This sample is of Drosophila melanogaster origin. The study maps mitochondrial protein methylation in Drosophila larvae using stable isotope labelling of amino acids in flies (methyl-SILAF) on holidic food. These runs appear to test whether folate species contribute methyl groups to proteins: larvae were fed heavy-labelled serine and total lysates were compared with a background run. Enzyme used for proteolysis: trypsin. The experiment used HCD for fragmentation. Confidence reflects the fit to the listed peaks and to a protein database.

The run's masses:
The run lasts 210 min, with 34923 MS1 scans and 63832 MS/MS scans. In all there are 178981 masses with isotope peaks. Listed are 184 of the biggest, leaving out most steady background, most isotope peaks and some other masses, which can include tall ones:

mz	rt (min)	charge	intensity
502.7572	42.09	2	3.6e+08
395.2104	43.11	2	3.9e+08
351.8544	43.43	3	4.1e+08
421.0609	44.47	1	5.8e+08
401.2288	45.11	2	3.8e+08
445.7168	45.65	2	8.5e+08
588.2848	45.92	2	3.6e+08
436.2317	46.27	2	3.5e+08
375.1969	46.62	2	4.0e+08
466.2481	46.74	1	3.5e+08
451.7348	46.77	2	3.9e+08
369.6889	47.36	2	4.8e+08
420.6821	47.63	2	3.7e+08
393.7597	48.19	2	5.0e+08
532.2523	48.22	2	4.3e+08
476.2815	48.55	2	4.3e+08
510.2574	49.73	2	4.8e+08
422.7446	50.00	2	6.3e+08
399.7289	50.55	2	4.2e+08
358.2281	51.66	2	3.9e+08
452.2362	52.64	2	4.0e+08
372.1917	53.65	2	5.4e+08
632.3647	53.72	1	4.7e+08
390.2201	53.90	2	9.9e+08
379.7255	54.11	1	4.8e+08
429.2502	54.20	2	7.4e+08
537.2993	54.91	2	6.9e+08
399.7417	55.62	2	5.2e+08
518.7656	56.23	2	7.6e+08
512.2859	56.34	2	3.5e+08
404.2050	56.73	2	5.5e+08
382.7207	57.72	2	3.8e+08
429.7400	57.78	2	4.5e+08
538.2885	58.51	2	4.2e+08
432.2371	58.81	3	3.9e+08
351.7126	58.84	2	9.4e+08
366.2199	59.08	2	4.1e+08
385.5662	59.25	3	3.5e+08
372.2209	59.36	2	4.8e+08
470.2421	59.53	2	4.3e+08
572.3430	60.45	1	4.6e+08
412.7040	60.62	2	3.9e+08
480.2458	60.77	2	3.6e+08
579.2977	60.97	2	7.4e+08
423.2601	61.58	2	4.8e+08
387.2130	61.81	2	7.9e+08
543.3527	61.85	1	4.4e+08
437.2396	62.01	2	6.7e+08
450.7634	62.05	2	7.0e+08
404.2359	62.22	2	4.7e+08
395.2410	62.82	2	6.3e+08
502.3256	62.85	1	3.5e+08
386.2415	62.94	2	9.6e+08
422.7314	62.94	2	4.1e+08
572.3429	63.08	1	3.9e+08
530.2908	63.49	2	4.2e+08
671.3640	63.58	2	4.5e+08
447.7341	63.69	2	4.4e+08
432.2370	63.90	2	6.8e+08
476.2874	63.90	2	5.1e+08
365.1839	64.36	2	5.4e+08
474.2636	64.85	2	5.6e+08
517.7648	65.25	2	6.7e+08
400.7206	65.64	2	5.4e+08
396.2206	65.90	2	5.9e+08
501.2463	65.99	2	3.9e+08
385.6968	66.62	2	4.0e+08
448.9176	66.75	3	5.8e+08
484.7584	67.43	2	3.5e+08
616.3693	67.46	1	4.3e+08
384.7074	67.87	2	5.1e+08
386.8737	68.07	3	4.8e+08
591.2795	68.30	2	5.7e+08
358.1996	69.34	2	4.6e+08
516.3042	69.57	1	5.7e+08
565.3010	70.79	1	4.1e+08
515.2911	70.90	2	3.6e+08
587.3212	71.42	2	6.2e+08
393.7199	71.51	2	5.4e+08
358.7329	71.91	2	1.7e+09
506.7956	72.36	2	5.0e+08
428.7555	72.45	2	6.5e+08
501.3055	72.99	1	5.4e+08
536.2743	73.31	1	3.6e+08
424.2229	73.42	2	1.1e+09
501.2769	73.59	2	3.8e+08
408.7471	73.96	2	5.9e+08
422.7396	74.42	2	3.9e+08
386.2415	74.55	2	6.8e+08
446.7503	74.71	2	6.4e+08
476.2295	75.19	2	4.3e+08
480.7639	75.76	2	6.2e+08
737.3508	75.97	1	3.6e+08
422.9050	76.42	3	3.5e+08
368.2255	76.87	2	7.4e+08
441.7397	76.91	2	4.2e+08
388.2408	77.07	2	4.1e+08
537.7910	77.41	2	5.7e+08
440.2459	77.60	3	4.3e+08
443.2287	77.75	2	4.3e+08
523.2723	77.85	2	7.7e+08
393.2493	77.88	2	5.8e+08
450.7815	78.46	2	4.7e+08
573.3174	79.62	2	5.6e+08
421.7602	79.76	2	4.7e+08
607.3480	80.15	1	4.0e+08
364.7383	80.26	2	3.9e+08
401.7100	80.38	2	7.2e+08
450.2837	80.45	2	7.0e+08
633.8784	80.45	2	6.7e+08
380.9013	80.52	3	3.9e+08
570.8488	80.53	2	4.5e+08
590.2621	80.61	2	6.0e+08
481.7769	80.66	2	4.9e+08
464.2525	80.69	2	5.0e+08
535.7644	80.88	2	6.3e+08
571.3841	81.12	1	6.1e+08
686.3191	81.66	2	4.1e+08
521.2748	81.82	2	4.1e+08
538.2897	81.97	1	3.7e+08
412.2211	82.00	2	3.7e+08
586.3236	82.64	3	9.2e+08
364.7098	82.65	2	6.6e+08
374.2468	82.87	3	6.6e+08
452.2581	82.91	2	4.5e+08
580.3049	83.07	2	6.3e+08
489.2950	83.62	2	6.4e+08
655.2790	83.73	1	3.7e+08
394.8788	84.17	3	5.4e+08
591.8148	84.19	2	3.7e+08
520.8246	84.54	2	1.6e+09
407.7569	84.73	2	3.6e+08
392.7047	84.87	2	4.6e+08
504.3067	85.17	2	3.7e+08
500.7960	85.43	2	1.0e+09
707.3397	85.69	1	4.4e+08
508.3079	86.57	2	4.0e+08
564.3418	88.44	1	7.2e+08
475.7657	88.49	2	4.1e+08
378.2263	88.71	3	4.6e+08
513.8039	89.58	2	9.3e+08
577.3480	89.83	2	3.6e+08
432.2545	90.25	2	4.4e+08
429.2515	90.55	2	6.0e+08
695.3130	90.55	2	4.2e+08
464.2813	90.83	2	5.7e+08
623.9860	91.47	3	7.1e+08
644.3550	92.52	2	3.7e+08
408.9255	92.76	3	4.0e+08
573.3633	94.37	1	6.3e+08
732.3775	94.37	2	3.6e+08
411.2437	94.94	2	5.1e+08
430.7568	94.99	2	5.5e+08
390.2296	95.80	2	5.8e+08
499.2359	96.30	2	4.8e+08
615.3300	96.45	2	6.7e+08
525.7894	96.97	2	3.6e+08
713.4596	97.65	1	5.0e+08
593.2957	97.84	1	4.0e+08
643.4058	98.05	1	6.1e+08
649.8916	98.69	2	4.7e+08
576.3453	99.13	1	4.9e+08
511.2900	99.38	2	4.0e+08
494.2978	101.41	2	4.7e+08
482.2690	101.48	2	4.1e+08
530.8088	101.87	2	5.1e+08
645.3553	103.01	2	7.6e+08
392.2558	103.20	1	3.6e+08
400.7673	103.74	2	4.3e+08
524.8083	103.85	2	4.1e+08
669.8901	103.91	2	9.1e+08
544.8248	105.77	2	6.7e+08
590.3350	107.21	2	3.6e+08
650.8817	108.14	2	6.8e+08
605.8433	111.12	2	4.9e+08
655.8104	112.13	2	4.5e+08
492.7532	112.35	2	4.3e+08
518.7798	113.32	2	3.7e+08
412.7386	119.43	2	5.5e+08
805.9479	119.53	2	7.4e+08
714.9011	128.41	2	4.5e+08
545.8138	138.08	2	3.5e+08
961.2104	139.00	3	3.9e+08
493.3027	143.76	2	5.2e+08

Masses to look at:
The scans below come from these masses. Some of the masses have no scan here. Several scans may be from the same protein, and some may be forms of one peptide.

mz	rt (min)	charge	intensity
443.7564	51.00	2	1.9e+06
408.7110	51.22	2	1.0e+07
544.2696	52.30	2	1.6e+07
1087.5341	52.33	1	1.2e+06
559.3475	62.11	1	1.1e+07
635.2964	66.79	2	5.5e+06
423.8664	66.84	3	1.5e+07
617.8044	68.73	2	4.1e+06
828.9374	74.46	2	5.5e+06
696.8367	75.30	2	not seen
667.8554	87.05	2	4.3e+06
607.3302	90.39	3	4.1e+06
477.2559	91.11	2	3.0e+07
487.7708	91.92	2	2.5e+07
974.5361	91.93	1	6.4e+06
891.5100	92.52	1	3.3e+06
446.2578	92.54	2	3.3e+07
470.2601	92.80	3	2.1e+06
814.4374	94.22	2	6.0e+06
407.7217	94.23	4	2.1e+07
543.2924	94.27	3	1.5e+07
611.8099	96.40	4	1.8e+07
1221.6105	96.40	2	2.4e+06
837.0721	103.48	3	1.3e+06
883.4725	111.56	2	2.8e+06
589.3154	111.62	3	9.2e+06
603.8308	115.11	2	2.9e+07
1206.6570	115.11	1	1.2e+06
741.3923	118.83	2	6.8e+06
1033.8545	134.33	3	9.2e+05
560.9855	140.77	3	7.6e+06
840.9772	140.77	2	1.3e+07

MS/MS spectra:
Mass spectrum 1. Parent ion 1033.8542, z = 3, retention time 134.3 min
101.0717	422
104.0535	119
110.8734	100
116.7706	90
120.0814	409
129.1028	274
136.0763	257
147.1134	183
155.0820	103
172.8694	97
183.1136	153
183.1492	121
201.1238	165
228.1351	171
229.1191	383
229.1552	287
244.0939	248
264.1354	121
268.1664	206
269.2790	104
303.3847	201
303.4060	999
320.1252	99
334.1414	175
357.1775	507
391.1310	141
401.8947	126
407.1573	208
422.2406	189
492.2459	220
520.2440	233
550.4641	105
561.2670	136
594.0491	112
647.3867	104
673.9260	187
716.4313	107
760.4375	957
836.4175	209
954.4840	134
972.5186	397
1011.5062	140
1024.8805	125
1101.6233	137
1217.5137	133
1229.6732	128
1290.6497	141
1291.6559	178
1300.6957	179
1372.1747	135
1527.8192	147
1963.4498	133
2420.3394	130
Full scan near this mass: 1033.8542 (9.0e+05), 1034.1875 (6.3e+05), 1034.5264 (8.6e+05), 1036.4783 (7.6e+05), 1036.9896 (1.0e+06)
Peptide candidates:
#1 LDQYLDFAINSYEVQAEKPDPQIFQK (0.90)
Source protein: Rhythmically expressed gene 2 protein (Reg-2, Q94915)
Fragment ions: 101.0717 [imm. Q], 120.0814 [imm. F], 129.1028 [y1-H2O], 136.0763 [imm. Y], 147.1134 [y1], 201.1238 [a2], 228.1351 [int IN], 229.1191 [b2], 244.0939 [int DQ], 268.1664 [y4^2], 334.1414 [int DFA], 357.1775 [b3], 407.1573 [int DQY], 422.2406 [y3], 492.2459 [a4], 520.2440 [b4], 760.4375 [y6], 972.5186 [y8], 1290.6497 [y22^2], 1300.6957 [y11], 1527.8192 [y13]

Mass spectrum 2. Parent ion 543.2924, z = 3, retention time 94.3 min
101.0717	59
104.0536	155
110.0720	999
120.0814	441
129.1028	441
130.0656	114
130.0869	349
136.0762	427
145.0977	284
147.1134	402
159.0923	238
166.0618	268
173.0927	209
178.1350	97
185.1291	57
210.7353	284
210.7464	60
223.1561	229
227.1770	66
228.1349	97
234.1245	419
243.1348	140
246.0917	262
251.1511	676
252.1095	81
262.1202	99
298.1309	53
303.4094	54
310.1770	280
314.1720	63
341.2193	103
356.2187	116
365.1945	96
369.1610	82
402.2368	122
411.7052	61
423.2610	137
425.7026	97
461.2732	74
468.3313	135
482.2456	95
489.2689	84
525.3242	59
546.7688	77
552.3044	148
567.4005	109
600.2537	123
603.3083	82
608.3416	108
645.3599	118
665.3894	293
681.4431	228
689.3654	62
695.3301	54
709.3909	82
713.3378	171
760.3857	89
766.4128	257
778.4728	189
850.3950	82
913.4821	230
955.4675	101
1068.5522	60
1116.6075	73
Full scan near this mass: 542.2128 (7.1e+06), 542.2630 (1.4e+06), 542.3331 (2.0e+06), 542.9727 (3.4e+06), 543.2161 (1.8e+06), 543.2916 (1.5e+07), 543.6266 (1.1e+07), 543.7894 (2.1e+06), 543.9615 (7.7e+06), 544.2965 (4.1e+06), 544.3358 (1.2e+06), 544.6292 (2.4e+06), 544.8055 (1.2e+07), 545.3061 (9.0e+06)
Peptide candidates:
#1 LHNFSNHLIELYK (0.99)
Source protein: Rhythmically expressed gene 2 protein (Reg-2, Q94915)
Fragment ions: 110.0720 [imm. H], 120.0814 [imm. F], 129.1028 [y1-H2O], 130.0869 [y1-NH3], 136.0762 [imm. Y], 147.1134 [y1], 223.1561 [a2], 227.1770 [int LI], 234.1245 [int NF-CO], 243.1348 [int IE], 251.1511 [b2], 252.1095 [int HN], 262.1202 [int NF], 310.1770 [y2], 356.2187 [int LIE], 365.1945 [b3], 423.2610 [y3], 425.7026 [b7^2], 482.2456 [b8^2], 552.3044 [y4], 603.3083 [b10^2], 665.3894 [y5], 689.3654 [y11^2], 695.3301 [b6-H2O], 713.3378 [b6], 778.4728 [y6], 850.3950 [b7], 1116.6075 [y9]

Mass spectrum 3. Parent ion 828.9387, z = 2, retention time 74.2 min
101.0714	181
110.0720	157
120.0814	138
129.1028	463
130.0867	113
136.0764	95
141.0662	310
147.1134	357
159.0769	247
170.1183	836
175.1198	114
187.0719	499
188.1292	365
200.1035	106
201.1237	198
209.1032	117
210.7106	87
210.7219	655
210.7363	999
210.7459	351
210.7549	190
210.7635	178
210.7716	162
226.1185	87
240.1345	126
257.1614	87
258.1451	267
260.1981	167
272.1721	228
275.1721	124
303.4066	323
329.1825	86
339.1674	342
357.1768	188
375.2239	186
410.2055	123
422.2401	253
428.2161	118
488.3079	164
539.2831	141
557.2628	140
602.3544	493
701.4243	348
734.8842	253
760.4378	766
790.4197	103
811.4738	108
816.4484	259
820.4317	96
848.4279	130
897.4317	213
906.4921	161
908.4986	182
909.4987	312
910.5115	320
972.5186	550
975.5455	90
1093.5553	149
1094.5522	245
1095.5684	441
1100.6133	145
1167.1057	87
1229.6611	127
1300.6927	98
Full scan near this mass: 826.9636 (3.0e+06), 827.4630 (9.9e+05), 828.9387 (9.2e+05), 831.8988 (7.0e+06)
Relative to scan 1, this peptide measures about 1442.68 Da lighter. The peaks in common include scan 1's y1, y3, y6, y8 and y11.
Peptide candidates:
#1 EVQAEKPDPQIFQK (0.99)
Source protein: Rhythmically expressed gene 2 protein (Reg-2, Q94915)
Fragment ions: 101.0714 [imm. Q], 120.0814 [imm. F], 129.1028 [y1-H2O], 130.0867 [y1-NH3], 147.1134 [y1], 201.1237 [a2], 257.1614 [y2-H2O], 258.1451 [y2-NH3], 275.1721 [y2], 329.1825 [a3], 339.1674 [b3-H2O], 357.1768 [b3], 410.2055 [b4-H2O], 422.2401 [y3], 428.2161 [b4], 557.2628 [b5], 760.4378 [y6], 897.4317 [b8], 972.5186 [y8], 1100.6133 [y9], 1229.6611 [y10], 1300.6927 [y11]

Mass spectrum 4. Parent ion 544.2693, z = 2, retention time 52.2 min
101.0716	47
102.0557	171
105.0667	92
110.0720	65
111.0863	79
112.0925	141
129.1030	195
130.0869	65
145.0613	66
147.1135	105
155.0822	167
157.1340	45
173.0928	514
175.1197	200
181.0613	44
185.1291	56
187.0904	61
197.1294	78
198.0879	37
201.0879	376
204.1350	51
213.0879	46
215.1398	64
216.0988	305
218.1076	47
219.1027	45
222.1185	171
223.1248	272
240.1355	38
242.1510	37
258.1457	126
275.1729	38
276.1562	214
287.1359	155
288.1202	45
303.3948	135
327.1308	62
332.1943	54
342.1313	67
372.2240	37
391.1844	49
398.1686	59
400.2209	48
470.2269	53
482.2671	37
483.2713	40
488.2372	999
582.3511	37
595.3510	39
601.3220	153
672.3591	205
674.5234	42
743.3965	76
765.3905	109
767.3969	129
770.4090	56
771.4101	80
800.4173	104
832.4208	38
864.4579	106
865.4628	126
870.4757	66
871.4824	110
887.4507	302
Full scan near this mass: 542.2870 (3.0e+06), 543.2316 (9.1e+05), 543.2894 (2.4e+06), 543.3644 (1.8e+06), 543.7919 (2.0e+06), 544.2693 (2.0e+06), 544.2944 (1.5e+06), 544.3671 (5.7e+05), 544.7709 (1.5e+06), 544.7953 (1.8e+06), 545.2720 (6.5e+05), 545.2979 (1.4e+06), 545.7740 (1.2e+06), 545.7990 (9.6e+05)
Peptide candidates:
#1 AESGAAIPDEK (0.99)
Source protein: Rhythmically expressed gene 2 protein (Reg-2, Q94915)
Fragment ions: 102.0557 [imm. E], 129.1030 [y1-H2O], 130.0869 [y1-NH3], 145.0613 [int SG], 147.1135 [y1], 157.1340 [int AI-CO], 173.0928 [a2], 185.1291 [int AI], 198.0879 [int SGA-H2O], 201.0879 [b2], 213.0879 [int PD], 216.0988 [int SGA], 258.1457 [y2-H2O], 276.1562 [y2], 287.1359 [int SGAA], 288.1202 [b3], 327.1308 [b4-H2O], 342.1313 [int PDE], 391.1844 [y3], 398.1686 [b5-H2O], 470.2269 [y4-H2O], 488.2372 [y4], 601.3220 [y5], 672.3591 [y6], 743.3965 [y7], 800.4173 [y8], 887.4507 [y9]

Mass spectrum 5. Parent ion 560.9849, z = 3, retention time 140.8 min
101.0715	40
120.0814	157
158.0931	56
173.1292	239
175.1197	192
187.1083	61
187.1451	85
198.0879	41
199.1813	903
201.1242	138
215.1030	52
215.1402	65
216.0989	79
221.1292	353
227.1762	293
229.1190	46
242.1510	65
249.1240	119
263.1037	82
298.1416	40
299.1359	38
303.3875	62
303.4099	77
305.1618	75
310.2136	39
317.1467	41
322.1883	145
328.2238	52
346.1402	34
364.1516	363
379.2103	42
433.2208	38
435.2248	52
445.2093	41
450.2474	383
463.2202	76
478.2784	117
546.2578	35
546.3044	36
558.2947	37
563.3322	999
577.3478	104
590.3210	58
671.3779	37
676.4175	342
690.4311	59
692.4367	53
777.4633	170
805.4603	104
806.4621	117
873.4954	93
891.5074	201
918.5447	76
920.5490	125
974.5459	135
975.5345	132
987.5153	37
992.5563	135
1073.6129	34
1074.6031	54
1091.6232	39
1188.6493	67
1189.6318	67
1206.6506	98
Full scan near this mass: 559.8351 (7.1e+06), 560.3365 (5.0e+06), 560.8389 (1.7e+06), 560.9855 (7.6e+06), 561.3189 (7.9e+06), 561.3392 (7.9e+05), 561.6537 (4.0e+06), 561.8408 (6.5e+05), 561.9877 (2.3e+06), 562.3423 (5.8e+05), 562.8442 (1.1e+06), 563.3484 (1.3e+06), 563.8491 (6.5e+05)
Peptide candidates:
#1 LITFDVTNTLLQFR (0.99)
Source protein: Rhythmically expressed gene 2 protein (Reg-2, Q94915)
Fragment ions: 101.0715 [imm. Q], 120.0814 [imm. F], 158.0931 [y1-NH3], 173.1292 [int VT-CO], 175.1197 [y1], 187.1083 [int DV-CO], 187.1451 [int IT-CO], 198.0879 [int TN-H2O], 199.1813 [a2], 201.1242 [int VT], 215.1030 [int DV], 215.1402 [int IT], 216.0989 [int TN], 221.1292 [int TF-CO], 227.1762 [b2], 242.1510 [int LQ], 249.1240 [int TF], 263.1037 [int FD], 299.1359 [int TNT-H2O], 305.1618 [y2-NH3], 310.2136 [b3-H2O], 317.1467 [int TNT], 322.1883 [y2], 328.2238 [b3], 346.1402 [int TFD-H2O], 364.1516 [int TFD], 433.2208 [y3-NH3], 450.2474 [y3], 463.2202 [int TFDV], 563.3322 [y4], 590.3210 [b5], 671.3779 [b6-H2O], 676.4175 [y5], 777.4633 [y6], 873.4954 [y7-H2O], 891.5074 [y7], 974.5459 [y8-H2O], 975.5345 [y8-NH3], 987.5153 [b9-H2O], 992.5563 [y8], 1073.6129 [y9-H2O], 1074.6031 [y9-NH3], 1091.6232 [y9], 1188.6493 [y10-H2O], 1189.6318 [y10-NH3], 1206.6506 [y10]

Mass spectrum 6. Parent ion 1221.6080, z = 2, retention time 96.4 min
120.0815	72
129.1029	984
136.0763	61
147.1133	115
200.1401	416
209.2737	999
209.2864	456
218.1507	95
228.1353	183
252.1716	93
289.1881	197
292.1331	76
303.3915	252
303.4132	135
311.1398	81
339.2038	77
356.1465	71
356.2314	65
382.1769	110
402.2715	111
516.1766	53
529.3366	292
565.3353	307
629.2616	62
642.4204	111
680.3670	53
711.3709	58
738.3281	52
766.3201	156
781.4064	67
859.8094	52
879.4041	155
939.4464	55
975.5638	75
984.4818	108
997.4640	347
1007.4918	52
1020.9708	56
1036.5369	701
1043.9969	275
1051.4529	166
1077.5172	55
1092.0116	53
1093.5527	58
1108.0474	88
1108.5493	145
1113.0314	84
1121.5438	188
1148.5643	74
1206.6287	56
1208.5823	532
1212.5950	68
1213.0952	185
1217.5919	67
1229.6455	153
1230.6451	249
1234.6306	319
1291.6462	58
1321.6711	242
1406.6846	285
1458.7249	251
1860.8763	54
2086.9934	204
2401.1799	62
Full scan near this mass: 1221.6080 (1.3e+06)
Peptide candidates:
#1 NLKPEEC(+57.02)LHIGDGPTTDYLAAK (0.99)
Source protein: Rhythmically expressed gene 2 protein (Reg-2, Q94915)
Fragment ions: 129.1029 [y1-H2O], 136.0763 [imm. Y], 147.1133 [y1], 200.1401 [a2], 218.1507 [y2], 228.1353 [b2], 289.1881 [y3], 339.2038 [b3-NH3], 356.1465 [int PEE], 356.2314 [b3], 402.2715 [y4], 516.1766 [int PEEC(+57.02)], 565.3353 [y5], 629.2616 [int PEEC(+57.02)L], 680.3670 [y6], 711.3709 [b6], 766.3201 [int PEEC(+57.02)LH], 781.4064 [y7], 939.4464 [b17^2], 984.4818 [b8], 1020.9708 [b18^2], 1036.5369 [y10], 1043.9969 [y19^2], 1077.5172 [b19^2], 1093.5527 [a9], 1108.0474 [y20^2], 1108.5493 [y20^2 isotope], 1113.0314 [b20^2], 1121.5438 [b9], 1148.5643 [b21^2], 1206.6287 [a10], 1208.5823 [y12], 1212.5950 [precursor-H2O^2], 1213.0952 [precursor-NH3^2], 1217.5919 [b10-NH3], 1234.6306 [b10], 1291.6462 [b11], 1321.6711 [y13], 1406.6846 [b12], 1458.7249 [y14], 1860.8763 [y17], 2086.9934 [y19]

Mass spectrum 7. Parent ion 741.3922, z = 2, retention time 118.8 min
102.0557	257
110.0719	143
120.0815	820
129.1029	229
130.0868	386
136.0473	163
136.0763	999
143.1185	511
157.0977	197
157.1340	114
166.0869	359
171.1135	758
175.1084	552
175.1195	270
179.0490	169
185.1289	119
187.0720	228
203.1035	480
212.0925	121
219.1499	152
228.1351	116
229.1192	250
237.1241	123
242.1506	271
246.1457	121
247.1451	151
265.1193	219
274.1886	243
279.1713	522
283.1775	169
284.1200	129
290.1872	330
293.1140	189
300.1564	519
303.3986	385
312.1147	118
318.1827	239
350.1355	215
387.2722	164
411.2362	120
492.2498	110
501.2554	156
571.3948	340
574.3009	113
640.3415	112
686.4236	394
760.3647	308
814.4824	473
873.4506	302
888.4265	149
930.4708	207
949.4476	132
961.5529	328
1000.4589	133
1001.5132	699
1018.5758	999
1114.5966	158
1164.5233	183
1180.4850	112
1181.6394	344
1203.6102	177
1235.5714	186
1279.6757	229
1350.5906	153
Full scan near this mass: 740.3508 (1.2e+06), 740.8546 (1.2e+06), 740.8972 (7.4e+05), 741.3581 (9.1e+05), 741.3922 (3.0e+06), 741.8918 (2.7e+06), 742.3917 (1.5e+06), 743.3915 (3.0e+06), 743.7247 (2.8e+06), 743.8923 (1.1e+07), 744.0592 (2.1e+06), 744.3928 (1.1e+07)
Peptide candidates:
#1 TTPGKQYGEIGALF (0.30)
#2 anything else (0.70)
Source protein: Rhythmically expressed gene 2 protein (Reg-2, Q94915), if the peptide is right
Fragment ions: 102.0557 [imm. E], 120.0815 [imm. F], 136.0763 [imm. Y], 166.0869 [y1], 175.1084 [a2], 203.1035 [b2], 242.1506 [int IGA], 279.1713 [y2], 283.1775 [int PGK], 300.1564 [b3], 350.1355 [int YGE], 411.2362 [int PGKQ], 574.3009 [int PGKQY], 640.3415 [y12^2], 1203.6102 [b12], 1279.6757 [y12]

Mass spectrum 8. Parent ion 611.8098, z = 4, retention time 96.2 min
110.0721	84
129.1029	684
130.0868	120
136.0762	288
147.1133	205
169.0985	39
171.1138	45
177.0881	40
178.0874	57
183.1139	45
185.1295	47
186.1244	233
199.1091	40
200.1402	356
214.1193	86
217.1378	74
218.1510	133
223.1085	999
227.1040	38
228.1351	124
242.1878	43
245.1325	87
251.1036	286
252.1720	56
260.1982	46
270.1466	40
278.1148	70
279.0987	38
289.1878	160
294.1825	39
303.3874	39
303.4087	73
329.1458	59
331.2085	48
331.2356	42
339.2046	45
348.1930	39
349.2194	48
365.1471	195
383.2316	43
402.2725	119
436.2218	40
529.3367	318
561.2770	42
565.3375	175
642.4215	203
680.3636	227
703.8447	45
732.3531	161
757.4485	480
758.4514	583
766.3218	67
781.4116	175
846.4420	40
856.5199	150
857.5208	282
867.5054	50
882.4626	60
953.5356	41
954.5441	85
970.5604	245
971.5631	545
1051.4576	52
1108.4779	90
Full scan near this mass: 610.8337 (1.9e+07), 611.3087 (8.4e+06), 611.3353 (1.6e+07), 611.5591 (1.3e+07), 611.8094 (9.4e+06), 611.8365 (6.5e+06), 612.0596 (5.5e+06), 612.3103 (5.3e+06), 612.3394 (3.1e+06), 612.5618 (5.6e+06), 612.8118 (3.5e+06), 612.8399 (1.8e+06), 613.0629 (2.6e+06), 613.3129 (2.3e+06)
Peptide candidates:
#1 NLKPEEC(+57.02)LHIGDGPTTDYLAAK via the M+2 peak (0.99)
Source protein: Rhythmically expressed gene 2 protein (Reg-2, Q94915)
Fragment ions: 110.0721 [imm. H], 129.1029 [y1-H2O], 130.0868 [y1-NH3], 136.0762 [imm. Y], 147.1133 [y1], 200.1402 [a2], 218.1510 [y2], 228.1351 [b2], 289.1878 [y3], 339.2046 [b3-NH3], 348.1930 [int YLA], 402.2725 [y4], 561.2770 [b9^2], 565.3375 [y5], 680.3636 [y6], 703.8447 [b12^2], 732.3531 [b13^2], 766.3218 [int PEEC(+57.02)LH], 781.4116 [y7], 882.4626 [y8]

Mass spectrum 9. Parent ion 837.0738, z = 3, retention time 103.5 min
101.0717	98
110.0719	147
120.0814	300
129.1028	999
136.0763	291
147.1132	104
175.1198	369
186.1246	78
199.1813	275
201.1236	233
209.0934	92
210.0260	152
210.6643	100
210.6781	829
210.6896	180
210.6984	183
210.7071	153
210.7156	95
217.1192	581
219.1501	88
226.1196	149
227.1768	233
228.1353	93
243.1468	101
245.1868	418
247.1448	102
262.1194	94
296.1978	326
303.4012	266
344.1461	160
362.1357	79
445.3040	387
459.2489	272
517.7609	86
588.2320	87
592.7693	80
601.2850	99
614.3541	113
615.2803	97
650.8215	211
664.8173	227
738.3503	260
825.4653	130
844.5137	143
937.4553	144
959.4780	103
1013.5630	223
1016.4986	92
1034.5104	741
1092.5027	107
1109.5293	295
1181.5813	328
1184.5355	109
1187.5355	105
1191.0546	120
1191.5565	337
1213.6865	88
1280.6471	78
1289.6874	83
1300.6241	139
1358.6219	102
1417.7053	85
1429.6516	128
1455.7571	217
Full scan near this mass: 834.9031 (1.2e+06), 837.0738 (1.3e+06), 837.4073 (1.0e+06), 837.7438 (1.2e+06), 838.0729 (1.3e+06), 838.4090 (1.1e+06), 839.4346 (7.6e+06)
Peptide candidates:
#1 KYGEDIDRDHVFPS(+27.99)LYDFHK (0.30)
#2 anything else (0.70)
Source protein: Rhythmically expressed gene 2 protein (Reg-2, Q94915), if the peptide is right
Fragment ions: 110.0719 [imm. H], 120.0814 [imm. F], 129.1028 [y1-H2O], 136.0763 [imm. Y], 147.1132 [y1], 517.7609 [y8^2], 615.2803 [b10^2], 664.8173 [b11^2], 738.3503 [b12^2], 937.4553 [y7], 959.4780 [b8-H2O], 1016.4986 [y16^2], 1034.5104 [y8], 1092.5027 [b9], 1109.5293 [y18^2], 1181.5813 [y9], 1191.0546 [y19^2], 1280.6471 [y10], 1417.7053 [y11]

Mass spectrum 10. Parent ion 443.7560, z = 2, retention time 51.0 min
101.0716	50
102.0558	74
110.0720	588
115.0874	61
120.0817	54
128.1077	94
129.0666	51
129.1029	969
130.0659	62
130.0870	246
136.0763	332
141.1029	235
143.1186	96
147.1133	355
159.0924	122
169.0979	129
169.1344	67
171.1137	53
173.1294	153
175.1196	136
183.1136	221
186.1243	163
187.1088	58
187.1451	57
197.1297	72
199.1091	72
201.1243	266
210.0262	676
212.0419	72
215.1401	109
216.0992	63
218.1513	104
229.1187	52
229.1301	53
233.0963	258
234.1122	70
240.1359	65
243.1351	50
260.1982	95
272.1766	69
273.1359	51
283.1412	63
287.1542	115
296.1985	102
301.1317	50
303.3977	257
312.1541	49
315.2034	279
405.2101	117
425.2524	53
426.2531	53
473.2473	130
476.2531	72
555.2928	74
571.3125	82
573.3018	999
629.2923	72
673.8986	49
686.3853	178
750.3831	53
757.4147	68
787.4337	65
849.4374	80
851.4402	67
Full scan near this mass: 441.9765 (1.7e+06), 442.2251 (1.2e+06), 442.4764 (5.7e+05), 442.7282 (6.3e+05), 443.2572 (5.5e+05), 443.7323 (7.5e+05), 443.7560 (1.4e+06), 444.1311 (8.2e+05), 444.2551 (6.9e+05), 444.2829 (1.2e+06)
Peptide candidates:
#1 VTIPANSGK (0.99)
Source protein: CD109 antigen (Tep2, Q9NFV7)
Fragment ions: 129.1029 [y1-H2O], 130.0870 [y1-NH3], 147.1133 [y1], 173.1294 [a2], 183.1136 [b2-H2O], 186.1243 [y2-H2O], 187.1088 [y2-NH3], 201.1243 [b2], 283.1412 [int PAN], 287.1542 [y6^2], 296.1985 [b3-H2O], 405.2101 [y4], 476.2531 [y5], 555.2928 [y6-H2O], 573.3018 [y6], 686.3853 [y7], 787.4337 [y8]

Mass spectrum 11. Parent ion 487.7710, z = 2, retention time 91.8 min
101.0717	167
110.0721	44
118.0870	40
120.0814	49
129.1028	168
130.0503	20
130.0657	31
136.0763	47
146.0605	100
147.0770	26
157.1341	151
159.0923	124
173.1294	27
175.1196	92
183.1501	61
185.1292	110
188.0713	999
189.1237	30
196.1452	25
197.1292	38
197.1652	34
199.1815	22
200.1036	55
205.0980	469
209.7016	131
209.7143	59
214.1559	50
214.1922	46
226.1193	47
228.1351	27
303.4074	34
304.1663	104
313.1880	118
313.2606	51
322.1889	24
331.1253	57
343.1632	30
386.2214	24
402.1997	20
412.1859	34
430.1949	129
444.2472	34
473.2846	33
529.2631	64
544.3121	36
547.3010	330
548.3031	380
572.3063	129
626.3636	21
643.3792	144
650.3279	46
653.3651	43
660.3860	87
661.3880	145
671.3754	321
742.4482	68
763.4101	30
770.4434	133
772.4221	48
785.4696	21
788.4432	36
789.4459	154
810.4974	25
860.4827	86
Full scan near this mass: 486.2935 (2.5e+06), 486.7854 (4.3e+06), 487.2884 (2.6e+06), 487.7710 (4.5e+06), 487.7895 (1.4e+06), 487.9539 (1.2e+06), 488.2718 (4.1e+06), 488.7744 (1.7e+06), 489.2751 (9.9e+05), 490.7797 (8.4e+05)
Peptide candidates:
#1 KISDGAVVW (0.99)
Source protein: Rhythmically expressed gene 2 protein (Reg-2, Q94915)
Fragment ions: 159.0923 [imm. W], 205.0980 [y1], 214.1922 [a2], 228.1351 [int GAV], 304.1663 [y2], 331.1253 [int SDGA], 343.1632 [int DGAV], 444.2472 [b4], 544.3121 [a6], 572.3063 [b6], 643.3792 [a7], 653.3651 [b7-H2O], 671.3754 [b7], 742.4482 [a8], 770.4434 [b8]
Likely co-fragmented peptide: LAQLPQFR, charge 2, m/z 486.79; its peaks: 175.1196 [y1], 185.1292 [b2], 313.1880 [b3], 322.1889 [y2], 547.3010 [y4], 660.3860 [y5], 788.4432 [y6]

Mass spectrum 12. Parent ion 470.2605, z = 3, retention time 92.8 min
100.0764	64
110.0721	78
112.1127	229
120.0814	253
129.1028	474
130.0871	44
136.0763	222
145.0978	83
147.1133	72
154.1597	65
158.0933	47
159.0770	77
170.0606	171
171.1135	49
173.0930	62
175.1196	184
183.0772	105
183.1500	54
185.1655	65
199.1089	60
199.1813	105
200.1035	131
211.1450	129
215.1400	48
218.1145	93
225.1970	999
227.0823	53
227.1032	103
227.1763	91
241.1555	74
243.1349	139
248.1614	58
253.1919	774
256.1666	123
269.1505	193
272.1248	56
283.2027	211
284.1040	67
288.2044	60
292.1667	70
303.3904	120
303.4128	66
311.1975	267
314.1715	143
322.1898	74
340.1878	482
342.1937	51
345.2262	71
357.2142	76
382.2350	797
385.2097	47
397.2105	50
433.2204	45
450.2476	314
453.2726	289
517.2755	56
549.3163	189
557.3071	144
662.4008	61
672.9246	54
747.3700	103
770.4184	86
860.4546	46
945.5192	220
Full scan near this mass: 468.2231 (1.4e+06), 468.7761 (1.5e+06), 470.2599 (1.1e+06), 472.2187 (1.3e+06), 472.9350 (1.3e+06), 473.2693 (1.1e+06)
Peptide candidates:
#1 ATYKPADLVQFR (0.99)
Source protein: CD109 antigen (Tep2, Q9NFV7)
Fragment ions: 120.0814 [imm. F], 136.0763 [imm. Y], 145.0978 [a2], 158.0933 [y1-NH3], 173.0930 [b2], 175.1196 [y1], 322.1898 [y2], 433.2204 [y3-NH3], 450.2476 [y3], 549.3163 [y4], 662.4008 [y5], 747.3700 [b7], 860.4546 [b8], 945.5192 [y8]

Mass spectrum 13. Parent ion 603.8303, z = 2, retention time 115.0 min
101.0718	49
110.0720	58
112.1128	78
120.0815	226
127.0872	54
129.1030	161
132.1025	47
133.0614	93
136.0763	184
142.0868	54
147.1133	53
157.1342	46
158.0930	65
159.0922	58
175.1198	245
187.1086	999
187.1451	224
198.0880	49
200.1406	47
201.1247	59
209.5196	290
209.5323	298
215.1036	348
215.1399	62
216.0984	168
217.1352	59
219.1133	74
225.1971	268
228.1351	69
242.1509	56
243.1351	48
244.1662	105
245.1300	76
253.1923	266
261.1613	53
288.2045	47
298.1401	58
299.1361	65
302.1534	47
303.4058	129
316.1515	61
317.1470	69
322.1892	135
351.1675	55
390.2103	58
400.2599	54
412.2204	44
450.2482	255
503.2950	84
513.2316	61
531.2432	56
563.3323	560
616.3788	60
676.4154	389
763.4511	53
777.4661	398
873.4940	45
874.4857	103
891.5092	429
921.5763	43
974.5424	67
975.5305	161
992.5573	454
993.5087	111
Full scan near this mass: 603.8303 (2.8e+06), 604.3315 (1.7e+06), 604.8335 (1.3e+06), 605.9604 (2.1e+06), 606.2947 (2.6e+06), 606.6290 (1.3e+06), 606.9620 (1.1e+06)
Against scan 5, this peptide measures about 474.29 Da lighter. Shared peaks include that scan's y1, y2, y3, y4, y5, y6, y7 and y8.
Peptide candidates:
#1 DVTNTLLQFR (0.99)
Source protein: Rhythmically expressed gene 2 protein (Reg-2, Q94915)
Fragment ions: 101.0718 [imm. Q], 120.0815 [imm. F], 158.0930 [y1-NH3], 175.1198 [y1], 187.1086 [a2], 187.1451 [int TL-CO], 198.0880 [int TN-H2O], 201.1247 [int VT], 215.1036 [b2], 215.1399 [int TL], 216.0984 [int TN], 242.1509 [int LQ], 298.1401 [b3-H2O], 299.1361 [int TNT-H2O], 316.1515 [b3], 317.1470 [int TNT], 322.1892 [y2], 450.2482 [y3], 513.2316 [b5-H2O], 531.2432 [b5], 563.3323 [y4], 676.4154 [y5], 777.4661 [y6], 873.4940 [y7-H2O], 874.4857 [y7-NH3], 891.5092 [y7], 974.5424 [y8-H2O], 975.5305 [y8-NH3], 992.5573 [y8]

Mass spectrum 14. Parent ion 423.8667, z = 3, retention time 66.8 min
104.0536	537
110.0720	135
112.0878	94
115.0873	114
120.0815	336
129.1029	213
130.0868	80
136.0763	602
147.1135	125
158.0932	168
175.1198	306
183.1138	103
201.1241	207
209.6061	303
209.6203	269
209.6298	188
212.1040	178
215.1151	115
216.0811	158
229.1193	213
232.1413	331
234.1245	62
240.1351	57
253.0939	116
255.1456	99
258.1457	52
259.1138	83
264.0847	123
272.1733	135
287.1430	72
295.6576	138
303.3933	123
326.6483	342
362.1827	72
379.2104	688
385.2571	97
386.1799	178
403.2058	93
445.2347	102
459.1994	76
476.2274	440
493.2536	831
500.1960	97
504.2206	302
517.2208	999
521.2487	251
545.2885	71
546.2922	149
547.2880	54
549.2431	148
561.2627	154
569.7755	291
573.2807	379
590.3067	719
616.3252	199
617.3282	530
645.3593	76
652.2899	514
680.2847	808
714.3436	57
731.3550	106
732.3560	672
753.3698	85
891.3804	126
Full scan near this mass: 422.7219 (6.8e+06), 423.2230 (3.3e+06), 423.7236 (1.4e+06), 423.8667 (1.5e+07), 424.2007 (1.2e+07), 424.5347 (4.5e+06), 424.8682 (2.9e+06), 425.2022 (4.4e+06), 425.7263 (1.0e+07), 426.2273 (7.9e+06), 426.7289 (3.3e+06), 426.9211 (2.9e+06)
Peptide candidates:
#1 MNRDYPNFGR (0.99)
Source protein: Rhythmically expressed gene 2 protein (Reg-2, Q94915)
Fragment ions: 104.0536 [imm. M], 112.0878 [imm. R-NH3], 120.0815 [imm. F], 136.0763 [imm. Y], 158.0932 [y1-NH3], 175.1198 [y1], 212.1040 [int PN], 215.1151 [y2-NH3], 232.1413 [y2], 259.1138 [b4^2], 287.1430 [y5-NH3^2], 295.6576 [y5^2], 362.1827 [y3-NH3], 379.2104 [y3], 386.1799 [int NRD], 476.2274 [y4-NH3], 493.2536 [y4], 500.1960 [b4-NH3], 517.2208 [b4], 549.2431 [int NRDY], 561.2627 [y9-NH3^2], 569.7755 [y9^2], 573.2807 [y5-NH3], 590.3067 [y5], 652.2899 [a5], 680.2847 [b5], 753.3698 [y6], 891.3804 [b7]
Likely co-fragmented peptide: IDAC(+57.02)LPR, charge 2, m/z 422.72; its peaks: 229.1193 [b2], 272.1733 [y2], 385.2571 [y3], 545.2885 [y4], 616.3252 [y5], 731.3550 [y6]

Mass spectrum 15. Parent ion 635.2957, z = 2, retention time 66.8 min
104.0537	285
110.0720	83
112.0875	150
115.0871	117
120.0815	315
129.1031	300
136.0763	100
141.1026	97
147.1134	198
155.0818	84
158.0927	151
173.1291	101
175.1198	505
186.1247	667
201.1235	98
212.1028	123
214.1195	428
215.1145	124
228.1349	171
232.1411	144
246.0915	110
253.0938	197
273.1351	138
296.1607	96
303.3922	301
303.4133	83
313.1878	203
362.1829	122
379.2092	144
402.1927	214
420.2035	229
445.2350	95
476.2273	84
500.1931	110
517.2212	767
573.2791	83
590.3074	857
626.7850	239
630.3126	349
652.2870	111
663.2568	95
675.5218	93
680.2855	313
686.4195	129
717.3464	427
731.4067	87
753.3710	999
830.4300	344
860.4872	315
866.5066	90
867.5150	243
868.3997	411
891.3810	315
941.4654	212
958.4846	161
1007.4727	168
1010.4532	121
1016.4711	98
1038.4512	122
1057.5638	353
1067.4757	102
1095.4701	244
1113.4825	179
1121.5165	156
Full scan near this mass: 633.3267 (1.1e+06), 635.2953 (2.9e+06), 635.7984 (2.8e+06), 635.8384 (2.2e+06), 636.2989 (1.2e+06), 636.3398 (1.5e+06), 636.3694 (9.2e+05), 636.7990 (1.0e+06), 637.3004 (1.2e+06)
The same neutral mass as scan 14, in a different charge state and at about the same time. Shared peaks include that scan's b4, b5, b7, y1, y2, y3, y5 and y6.
Peptide candidates:
#1 MNRDYPNFGR (0.99)
Source protein: Rhythmically expressed gene 2 protein (Reg-2, Q94915)
Fragment ions: 104.0537 [imm. M], 112.0875 [imm. R-NH3], 120.0815 [imm. F], 136.0763 [imm. Y], 158.0927 [y1-NH3], 175.1198 [y1], 212.1028 [int PN], 215.1145 [y2-NH3], 232.1411 [y2], 246.0915 [b2], 362.1829 [y3-NH3], 379.2092 [y3], 402.1927 [b3], 476.2273 [y4-NH3], 500.1931 [b4-NH3], 517.2212 [b4], 573.2791 [y5-NH3], 590.3074 [y5], 626.7850 [precursor-NH3^2], 652.2870 [a5], 663.2568 [b5-NH3], 680.2855 [b5], 753.3710 [y6], 868.3997 [y7], 891.3810 [b7], 1007.4727 [y8-NH3], 1010.4532 [a8], 1038.4512 [b8], 1067.4757 [a9], 1095.4701 [b9], 1121.5165 [y9-NH3]

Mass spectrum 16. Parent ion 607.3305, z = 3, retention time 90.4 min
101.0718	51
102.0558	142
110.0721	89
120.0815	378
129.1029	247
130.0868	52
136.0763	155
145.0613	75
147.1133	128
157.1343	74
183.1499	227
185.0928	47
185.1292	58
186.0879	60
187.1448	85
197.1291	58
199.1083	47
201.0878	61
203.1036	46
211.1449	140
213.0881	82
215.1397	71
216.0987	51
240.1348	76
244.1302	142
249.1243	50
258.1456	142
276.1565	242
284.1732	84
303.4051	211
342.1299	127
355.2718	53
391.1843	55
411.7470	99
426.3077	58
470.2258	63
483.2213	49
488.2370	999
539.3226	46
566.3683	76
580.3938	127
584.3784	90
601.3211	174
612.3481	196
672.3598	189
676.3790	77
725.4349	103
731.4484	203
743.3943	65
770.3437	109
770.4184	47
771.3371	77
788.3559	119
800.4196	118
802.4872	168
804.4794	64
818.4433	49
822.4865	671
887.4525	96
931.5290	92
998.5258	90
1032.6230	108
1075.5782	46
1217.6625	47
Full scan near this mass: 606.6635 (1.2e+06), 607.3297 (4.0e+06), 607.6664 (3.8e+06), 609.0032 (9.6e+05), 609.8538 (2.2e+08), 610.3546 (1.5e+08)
Peptide candidates:
#1 KLIAGTFAESGAAIPDEK via the M+2 peak (0.99)
Source protein: Rhythmically expressed gene 2 protein (Reg-2, Q94915)
Fragment ions: 102.0558 [imm. E], 120.0815 [imm. F], 129.1029 [y1-H2O], 130.0868 [y1-NH3], 145.0613 [int SG], 147.1133 [y1], 157.1343 [int IA-CO], 183.1499 [int IP-CO], 185.0928 [int PD-CO], 185.1292 [int IA], 201.0878 [int AE], 211.1449 [int IP], 213.0881 [int PD], 216.0987 [int SGA], 249.1243 [int TF], 258.1456 [y2-H2O], 276.1565 [y2], 342.1299 [int PDE], 355.2718 [b3], 391.1843 [y3], 426.3077 [b4], 470.2258 [y4-H2O], 488.2370 [y4], 566.3683 [b6-H2O], 584.3784 [b6], 601.3211 [y5], 672.3598 [y6], 731.4484 [b7], 743.3943 [y7], 800.4196 [y8], 802.4872 [b8], 887.4525 [y9], 931.5290 [b9], 1075.5782 [b11], 1217.6625 [b13]

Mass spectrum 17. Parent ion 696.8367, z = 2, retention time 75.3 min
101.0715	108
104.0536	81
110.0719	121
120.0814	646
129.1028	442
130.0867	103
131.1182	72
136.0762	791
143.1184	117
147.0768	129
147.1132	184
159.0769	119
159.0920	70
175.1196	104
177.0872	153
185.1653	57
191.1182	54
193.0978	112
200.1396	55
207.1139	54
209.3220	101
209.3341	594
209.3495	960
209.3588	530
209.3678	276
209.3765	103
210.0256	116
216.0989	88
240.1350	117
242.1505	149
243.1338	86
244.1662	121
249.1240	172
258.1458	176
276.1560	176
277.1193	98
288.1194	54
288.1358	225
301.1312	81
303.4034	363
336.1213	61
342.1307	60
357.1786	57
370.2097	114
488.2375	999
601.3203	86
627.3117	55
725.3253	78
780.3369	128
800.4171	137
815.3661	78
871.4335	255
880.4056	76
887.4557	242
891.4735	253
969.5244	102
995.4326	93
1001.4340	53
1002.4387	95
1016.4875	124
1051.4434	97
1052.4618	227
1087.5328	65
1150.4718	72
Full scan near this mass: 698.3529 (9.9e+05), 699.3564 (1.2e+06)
Compared with scan 4, this peptide measures about 305.13 Da heavier. The peaks in common include that scan's y1, y2, y4, y5, y8 and y9.
Peptide candidates:
#1 GTFAESGAAIPDEK (0.99)
Source protein: Rhythmically expressed gene 2 protein (Reg-2, Q94915)
Fragment ions: 120.0814 [imm. F], 129.1028 [y1-H2O], 130.0867 [y1-NH3], 147.1132 [y1], 159.0769 [b2], 216.0989 [int SGA], 258.1458 [y2-H2O], 276.1560 [y2], 288.1194 [int AES], 288.1358 [b3-H2O], 342.1307 [int PDE], 488.2375 [y4], 601.3203 [y5], 800.4171 [y8], 887.4557 [y9], 1016.4875 [y10], 1087.5328 [y11]

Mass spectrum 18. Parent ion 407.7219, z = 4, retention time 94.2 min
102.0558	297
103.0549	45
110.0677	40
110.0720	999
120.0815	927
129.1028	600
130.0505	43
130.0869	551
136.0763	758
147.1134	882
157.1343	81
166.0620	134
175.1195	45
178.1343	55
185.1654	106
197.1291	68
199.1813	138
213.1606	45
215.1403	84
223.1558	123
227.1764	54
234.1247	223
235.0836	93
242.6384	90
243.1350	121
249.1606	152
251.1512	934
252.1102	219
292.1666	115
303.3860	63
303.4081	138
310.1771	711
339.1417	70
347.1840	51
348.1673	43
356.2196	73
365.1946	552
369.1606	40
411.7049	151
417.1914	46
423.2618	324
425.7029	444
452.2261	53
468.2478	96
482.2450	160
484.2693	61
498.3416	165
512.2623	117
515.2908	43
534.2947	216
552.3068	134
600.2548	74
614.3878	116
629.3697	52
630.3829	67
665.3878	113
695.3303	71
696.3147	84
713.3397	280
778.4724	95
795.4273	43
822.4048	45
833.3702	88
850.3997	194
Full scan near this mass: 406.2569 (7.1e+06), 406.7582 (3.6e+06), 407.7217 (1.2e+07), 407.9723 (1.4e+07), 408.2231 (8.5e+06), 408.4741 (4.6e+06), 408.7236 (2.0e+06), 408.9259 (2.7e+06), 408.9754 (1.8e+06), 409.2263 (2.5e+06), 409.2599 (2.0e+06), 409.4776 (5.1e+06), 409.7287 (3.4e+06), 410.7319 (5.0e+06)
Same neutral mass as scan 2, in a different charge state and at about the same time. Shared peaks include scan 2's b7^2, b8^2, y1, y2, y3, y4, y5 and y6.
Peptide candidates:
#1 LHNFSNHLIELYK (0.99)
Source protein: Rhythmically expressed gene 2 protein (Reg-2, Q94915)
Fragment ions: 102.0558 [imm. E], 110.0720 [imm. H], 120.0815 [imm. F], 129.1028 [y1-H2O], 130.0869 [y1-NH3], 136.0763 [imm. Y], 147.1134 [y1], 199.1813 [int LI-CO], 215.1403 [int IE-CO], 223.1558 [a2], 227.1764 [int LI], 243.1350 [int IE], 251.1512 [b2], 252.1102 [int HN], 292.1666 [y2-H2O], 310.1771 [y2], 339.1417 [int SNH], 347.1840 [b3-H2O], 348.1673 [b3-NH3], 356.2196 [int LIE], 365.1946 [b3], 417.1914 [b7-NH3^2], 423.2618 [y3], 425.7029 [b7^2], 452.2261 [int SNHL], 482.2450 [b8^2], 484.2693 [a4], 512.2623 [b4], 515.2908 [y8^2], 534.2947 [y4-H2O], 552.3068 [y4], 665.3878 [y5], 695.3303 [b6-H2O], 696.3147 [b6-NH3], 713.3397 [b6], 778.4724 [y6], 822.4048 [a7], 833.3702 [b7-NH3], 850.3997 [b7]

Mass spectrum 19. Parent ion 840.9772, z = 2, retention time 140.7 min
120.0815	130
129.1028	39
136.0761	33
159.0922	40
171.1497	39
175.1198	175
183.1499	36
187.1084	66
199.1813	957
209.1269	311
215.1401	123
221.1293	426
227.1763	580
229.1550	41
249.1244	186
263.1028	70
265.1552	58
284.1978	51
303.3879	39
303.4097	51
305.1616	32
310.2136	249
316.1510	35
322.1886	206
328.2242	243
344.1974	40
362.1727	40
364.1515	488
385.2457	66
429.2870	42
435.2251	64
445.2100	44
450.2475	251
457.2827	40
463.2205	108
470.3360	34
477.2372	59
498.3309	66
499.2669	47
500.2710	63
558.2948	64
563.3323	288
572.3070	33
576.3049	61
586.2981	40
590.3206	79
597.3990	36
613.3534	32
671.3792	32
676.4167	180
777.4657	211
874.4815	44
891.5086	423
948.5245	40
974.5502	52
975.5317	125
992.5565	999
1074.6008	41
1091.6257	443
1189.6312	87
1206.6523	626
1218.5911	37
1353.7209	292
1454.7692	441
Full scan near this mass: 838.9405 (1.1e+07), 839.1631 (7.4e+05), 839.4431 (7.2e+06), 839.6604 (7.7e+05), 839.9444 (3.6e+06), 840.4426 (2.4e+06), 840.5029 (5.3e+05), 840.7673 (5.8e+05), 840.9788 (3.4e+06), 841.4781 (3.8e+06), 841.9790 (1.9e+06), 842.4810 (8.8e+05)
Same neutral mass as scan 5, at another charge and at about the same time. Recurring here: that scan's y3, y4, y5, y6, y7, y8, y9 and y10.
Peptide candidates:
#1 LITFDVTNTLLQFR (0.99)
Source protein: Rhythmically expressed gene 2 protein (Reg-2, Q94915)
Fragment ions: 120.0815 [imm. F], 175.1198 [y1], 199.1813 [a2], 215.1401 [int IT], 221.1293 [int TF-CO], 227.1763 [b2], 249.1244 [int TF], 263.1028 [int FD], 305.1616 [y2-NH3], 310.2136 [b3-H2O], 316.1510 [int DVT], 322.1886 [y2], 328.2242 [b3], 362.1727 [int FDV], 364.1515 [int TFD], 450.2475 [y3], 457.2827 [b4-H2O], 463.2205 [int TFDV], 477.2372 [int ITFD], 563.3323 [y4], 572.3070 [b5-H2O], 590.3206 [b5], 671.3792 [b6-H2O], 676.4167 [y5], 777.4657 [y6], 874.4815 [y7-NH3], 891.5086 [y7], 974.5502 [y8-H2O], 975.5317 [y8-NH3], 992.5565 [y8], 1074.6008 [y9-NH3], 1091.6257 [y9], 1189.6312 [y10-NH3], 1206.6523 [y10], 1353.7209 [y11], 1454.7692 [y12]

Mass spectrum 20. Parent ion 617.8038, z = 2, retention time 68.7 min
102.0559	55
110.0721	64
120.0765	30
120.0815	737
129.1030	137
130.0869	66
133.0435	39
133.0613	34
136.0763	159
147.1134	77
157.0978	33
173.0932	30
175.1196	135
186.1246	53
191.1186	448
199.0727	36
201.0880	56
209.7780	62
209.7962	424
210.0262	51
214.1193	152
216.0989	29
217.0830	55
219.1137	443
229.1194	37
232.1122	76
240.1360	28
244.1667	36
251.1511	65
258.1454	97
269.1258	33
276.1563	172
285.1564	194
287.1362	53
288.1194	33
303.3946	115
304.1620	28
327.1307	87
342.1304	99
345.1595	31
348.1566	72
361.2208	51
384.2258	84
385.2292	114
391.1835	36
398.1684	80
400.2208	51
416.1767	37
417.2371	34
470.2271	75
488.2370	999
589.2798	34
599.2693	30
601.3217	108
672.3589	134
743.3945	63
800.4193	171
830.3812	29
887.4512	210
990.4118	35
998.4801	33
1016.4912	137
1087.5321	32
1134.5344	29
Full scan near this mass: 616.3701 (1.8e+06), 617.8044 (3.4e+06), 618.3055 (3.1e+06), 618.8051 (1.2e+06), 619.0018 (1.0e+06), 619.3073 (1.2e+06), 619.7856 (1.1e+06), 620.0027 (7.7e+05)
Against scan 4, this peptide measures about 147.07 Da heavier. Recurring here: scan 4's y2, y3, y4, y5, y6, y7, y8 and y9. Moved by the same mass: that scan's b2 to 348.1566 (b3 here).
Peptide candidates:
#1 FAESGAAIPDEK (0.99)
Source protein: Rhythmically expressed gene 2 protein (Reg-2, Q94915)
Fragment ions: 102.0559 [imm. E], 120.0815 [imm. F], 129.1030 [y1-H2O], 130.0869 [y1-NH3], 147.1134 [y1], 173.0932 [int AE-CO], 191.1186 [a2], 199.0727 [int ES-H2O], 201.0880 [int AE], 216.0989 [int SGA], 217.0830 [int ES], 219.1137 [b2], 258.1454 [y2-H2O], 276.1563 [y2], 287.1362 [int SGAA], 288.1194 [int AES], 342.1304 [int PDE], 348.1566 [b3], 391.1835 [y3], 470.2271 [y4-H2O], 488.2370 [y4], 601.3217 [y5], 672.3589 [y6], 743.3945 [y7], 800.4193 [y8], 887.4512 [y9], 998.4801 [y10-H2O], 1016.4912 [y10], 1087.5321 [y11]

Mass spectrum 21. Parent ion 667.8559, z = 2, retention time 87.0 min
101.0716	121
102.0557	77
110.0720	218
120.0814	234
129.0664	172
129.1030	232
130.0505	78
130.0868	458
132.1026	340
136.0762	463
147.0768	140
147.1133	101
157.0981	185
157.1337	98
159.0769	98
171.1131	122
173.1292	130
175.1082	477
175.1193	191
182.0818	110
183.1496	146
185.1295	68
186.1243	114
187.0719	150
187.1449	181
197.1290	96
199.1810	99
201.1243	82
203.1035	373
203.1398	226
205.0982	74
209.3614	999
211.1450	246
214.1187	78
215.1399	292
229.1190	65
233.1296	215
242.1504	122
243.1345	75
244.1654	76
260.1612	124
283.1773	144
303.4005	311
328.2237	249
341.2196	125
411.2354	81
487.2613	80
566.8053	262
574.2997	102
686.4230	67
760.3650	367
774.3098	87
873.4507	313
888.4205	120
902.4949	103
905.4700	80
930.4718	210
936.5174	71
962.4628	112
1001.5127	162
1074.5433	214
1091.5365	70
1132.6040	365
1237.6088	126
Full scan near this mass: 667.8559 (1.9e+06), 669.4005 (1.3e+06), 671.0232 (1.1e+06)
Peptide candidates:
#1 TTPGKQYGEIGAL (0.70)
#2 anything else (0.30)
Source protein: Rhythmically expressed gene 2 protein (Reg-2, Q94915), if the peptide is right
Fragment ions: 101.0716 [imm. Q], 102.0557 [imm. E], 132.1026 [y1], 136.0762 [imm. Y], 175.1082 [a2], 185.1295 [y2-H2O], 203.1035 [b2], 203.1398 [y2], 242.1504 [y3-H2O], 260.1612 [y3], 283.1773 [int PGK], 411.2354 [int PGKQ], 566.8053 [y11^2], 574.2997 [int PGKQY], 962.4628 [b9], 1132.6040 [y11]

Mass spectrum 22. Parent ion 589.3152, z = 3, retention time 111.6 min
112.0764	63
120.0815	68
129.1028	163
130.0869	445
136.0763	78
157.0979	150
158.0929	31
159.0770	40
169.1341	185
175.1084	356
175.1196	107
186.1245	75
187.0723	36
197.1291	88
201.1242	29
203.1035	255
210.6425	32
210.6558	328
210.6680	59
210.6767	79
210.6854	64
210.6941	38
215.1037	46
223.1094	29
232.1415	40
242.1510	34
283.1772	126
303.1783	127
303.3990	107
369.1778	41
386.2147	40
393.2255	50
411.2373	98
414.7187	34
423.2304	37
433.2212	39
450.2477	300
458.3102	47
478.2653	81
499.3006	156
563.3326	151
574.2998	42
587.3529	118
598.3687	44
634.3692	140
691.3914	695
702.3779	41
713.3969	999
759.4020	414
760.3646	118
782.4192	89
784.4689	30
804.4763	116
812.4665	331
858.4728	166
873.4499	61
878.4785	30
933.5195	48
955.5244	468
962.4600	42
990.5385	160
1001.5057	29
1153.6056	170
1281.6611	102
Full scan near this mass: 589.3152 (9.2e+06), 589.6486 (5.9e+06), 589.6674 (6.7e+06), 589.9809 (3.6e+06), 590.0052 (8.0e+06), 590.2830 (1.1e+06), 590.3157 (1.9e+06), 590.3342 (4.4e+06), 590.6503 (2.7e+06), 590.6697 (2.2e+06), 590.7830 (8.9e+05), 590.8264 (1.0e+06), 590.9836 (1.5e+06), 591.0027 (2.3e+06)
Peptide candidates:
#1 TTPGKQYGEIGALFGAR (0.99)
Source protein: Rhythmically expressed gene 2 protein (Reg-2, Q94915)
Fragment ions: 120.0815 [imm. F], 136.0763 [imm. Y], 158.0929 [y1-NH3], 175.1084 [a2], 175.1196 [y1], 203.1035 [b2], 242.1510 [int IGA], 283.1772 [int PGK], 303.1783 [y3], 411.2373 [int PGKQ], 433.2212 [y4-NH3], 450.2477 [y4], 563.3326 [y5], 574.2998 [int PGKQY], 634.3692 [y6], 691.3914 [y7], 782.4192 [y15^2], 804.4763 [y8], 933.5195 [y9], 962.4600 [b9], 990.5385 [y10], 1153.6056 [y11], 1281.6611 [y12]
Likely co-fragmented peptide: RTGAIVDVPVGDELLGR, charge 3, m/z 589.67; its peaks: 232.1415 [y2], 386.2147 [b4], 458.3102 [y4], 499.3006 [b5], 587.3529 [y5], 598.3687 [b6], 702.3779 [y6], 713.3969 [b7], 759.4020 [y7], 812.4665 [b8], 858.4728 [y8], 955.5244 [y9]

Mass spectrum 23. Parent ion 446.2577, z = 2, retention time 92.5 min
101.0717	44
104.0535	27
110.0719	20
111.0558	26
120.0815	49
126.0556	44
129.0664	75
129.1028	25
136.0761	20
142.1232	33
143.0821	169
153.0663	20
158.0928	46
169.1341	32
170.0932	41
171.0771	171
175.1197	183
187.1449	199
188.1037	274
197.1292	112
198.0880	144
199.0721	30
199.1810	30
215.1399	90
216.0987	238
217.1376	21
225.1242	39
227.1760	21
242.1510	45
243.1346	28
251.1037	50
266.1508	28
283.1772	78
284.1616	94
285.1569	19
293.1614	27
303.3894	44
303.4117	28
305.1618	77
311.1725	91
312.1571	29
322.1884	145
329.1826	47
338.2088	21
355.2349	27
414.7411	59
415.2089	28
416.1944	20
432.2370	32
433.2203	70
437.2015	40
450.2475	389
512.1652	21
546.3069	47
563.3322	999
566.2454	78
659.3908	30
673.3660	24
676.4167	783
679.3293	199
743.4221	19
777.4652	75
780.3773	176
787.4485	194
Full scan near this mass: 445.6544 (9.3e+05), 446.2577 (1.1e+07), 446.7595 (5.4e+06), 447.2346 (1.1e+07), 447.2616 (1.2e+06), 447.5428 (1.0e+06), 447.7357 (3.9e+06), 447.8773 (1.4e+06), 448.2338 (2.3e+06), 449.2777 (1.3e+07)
Relative to scan 13, the neutral mass is about 315.15 Da lighter. The peaks in common include that scan's y1, y2, y3, y4, y5 and y6. Moved by the same mass: scan 13's b5 to 216.0987 (b2 here).
Peptide candidates:
#1 NTLLQFR (0.99)
Source protein: Rhythmically expressed gene 2 protein (Reg-2, Q94915)
Fragment ions: 101.0717 [imm. Q], 120.0815 [imm. F], 158.0928 [y1-NH3], 175.1197 [y1], 187.1449 [int TL-CO], 188.1037 [a2], 197.1292 [int TL-H2O], 198.0880 [b2-H2O], 199.0721 [b2-NH3], 199.1810 [int LL-CO], 215.1399 [int TL], 216.0987 [b2], 227.1760 [int LL], 242.1510 [int LQ], 305.1618 [y2-NH3], 311.1725 [b3-H2O], 312.1571 [b3-NH3], 322.1884 [y2], 329.1826 [b3], 355.2349 [int LLQ], 432.2370 [y3-H2O], 433.2203 [y3-NH3], 450.2475 [y3], 546.3069 [y4-NH3], 563.3322 [y4], 659.3908 [y5-NH3], 676.4167 [y5], 777.4652 [y6]

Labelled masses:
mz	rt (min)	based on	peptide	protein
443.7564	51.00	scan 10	VTIPANSGK	Tep2
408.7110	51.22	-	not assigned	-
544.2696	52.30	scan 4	AESGAAIPDEK	Reg-2
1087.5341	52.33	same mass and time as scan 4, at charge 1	AESGAAIPDEK	Reg-2
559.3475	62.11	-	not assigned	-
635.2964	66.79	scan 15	MNRDYPNFGR	Reg-2
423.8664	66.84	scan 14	MNRDYPNFGR	Reg-2
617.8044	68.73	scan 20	FAESGAAIPDEK	Reg-2
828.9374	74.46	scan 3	EVQAEKPDPQIFQK	Reg-2
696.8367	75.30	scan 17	GTFAESGAAIPDEK	Reg-2
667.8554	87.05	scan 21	TTPGKQYGEIGAL (uncertain)	Reg-2, if the peptide is right
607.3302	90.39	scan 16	KLIAGTFAESGAAIPDEK via the M+2 peak	Reg-2
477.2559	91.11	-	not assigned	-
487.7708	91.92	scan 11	KISDGAVVW	Reg-2
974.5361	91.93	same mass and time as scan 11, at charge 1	KISDGAVVW	Reg-2
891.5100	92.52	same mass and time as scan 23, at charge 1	NTLLQFR	Reg-2
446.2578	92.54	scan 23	NTLLQFR	Reg-2
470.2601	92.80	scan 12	ATYKPADLVQFR	Tep2
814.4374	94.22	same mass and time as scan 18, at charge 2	LHNFSNHLIELYK	Reg-2
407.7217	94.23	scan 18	LHNFSNHLIELYK	Reg-2
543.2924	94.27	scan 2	LHNFSNHLIELYK	Reg-2
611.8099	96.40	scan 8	NLKPEEC(+57.02)LHIGDGPTTDYLAAK via the M+2 peak	Reg-2
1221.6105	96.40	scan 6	NLKPEEC(+57.02)LHIGDGPTTDYLAAK	Reg-2
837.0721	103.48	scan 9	KYGEDIDRDHVFPS(+27.99)LYDFHK (only a guess)	Reg-2, if the peptide is right
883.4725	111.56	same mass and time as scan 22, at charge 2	TTPGKQYGEIGALFGAR	Reg-2
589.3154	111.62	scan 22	TTPGKQYGEIGALFGAR	Reg-2
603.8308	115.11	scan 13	DVTNTLLQFR	Reg-2
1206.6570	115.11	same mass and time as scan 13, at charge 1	DVTNTLLQFR	Reg-2
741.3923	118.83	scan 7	TTPGKQYGEIGALF (only a guess)	Reg-2, if the peptide is right
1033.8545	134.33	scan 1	LDQYLDFAINSYEVQAEKPDPQIFQK	Reg-2
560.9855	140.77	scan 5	LITFDVTNTLLQFR	Reg-2
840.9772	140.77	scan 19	LITFDVTNTLLQFR	Reg-2

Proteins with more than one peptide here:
- Scans 1, 2, 3, 4, 5, 6, 8, 11, 13, 14, 15, 16, 17, 18, 19, 20, 22 and 23: 14 peptides of Rhythmically expressed gene 2 protein (Reg-2, Q94915). These scans cover residues 9-39, 56-65, 79-109, 157-182, 191-212 and 252-260 of its 260 residues. Scans 7, 9 and 21 may belong here too.
- Scans 10 and 12: 2 peptides of CD109 antigen (Tep2, Q9NFV7). These scans cover residues 123-134 and 812-820 of its 1420 residues.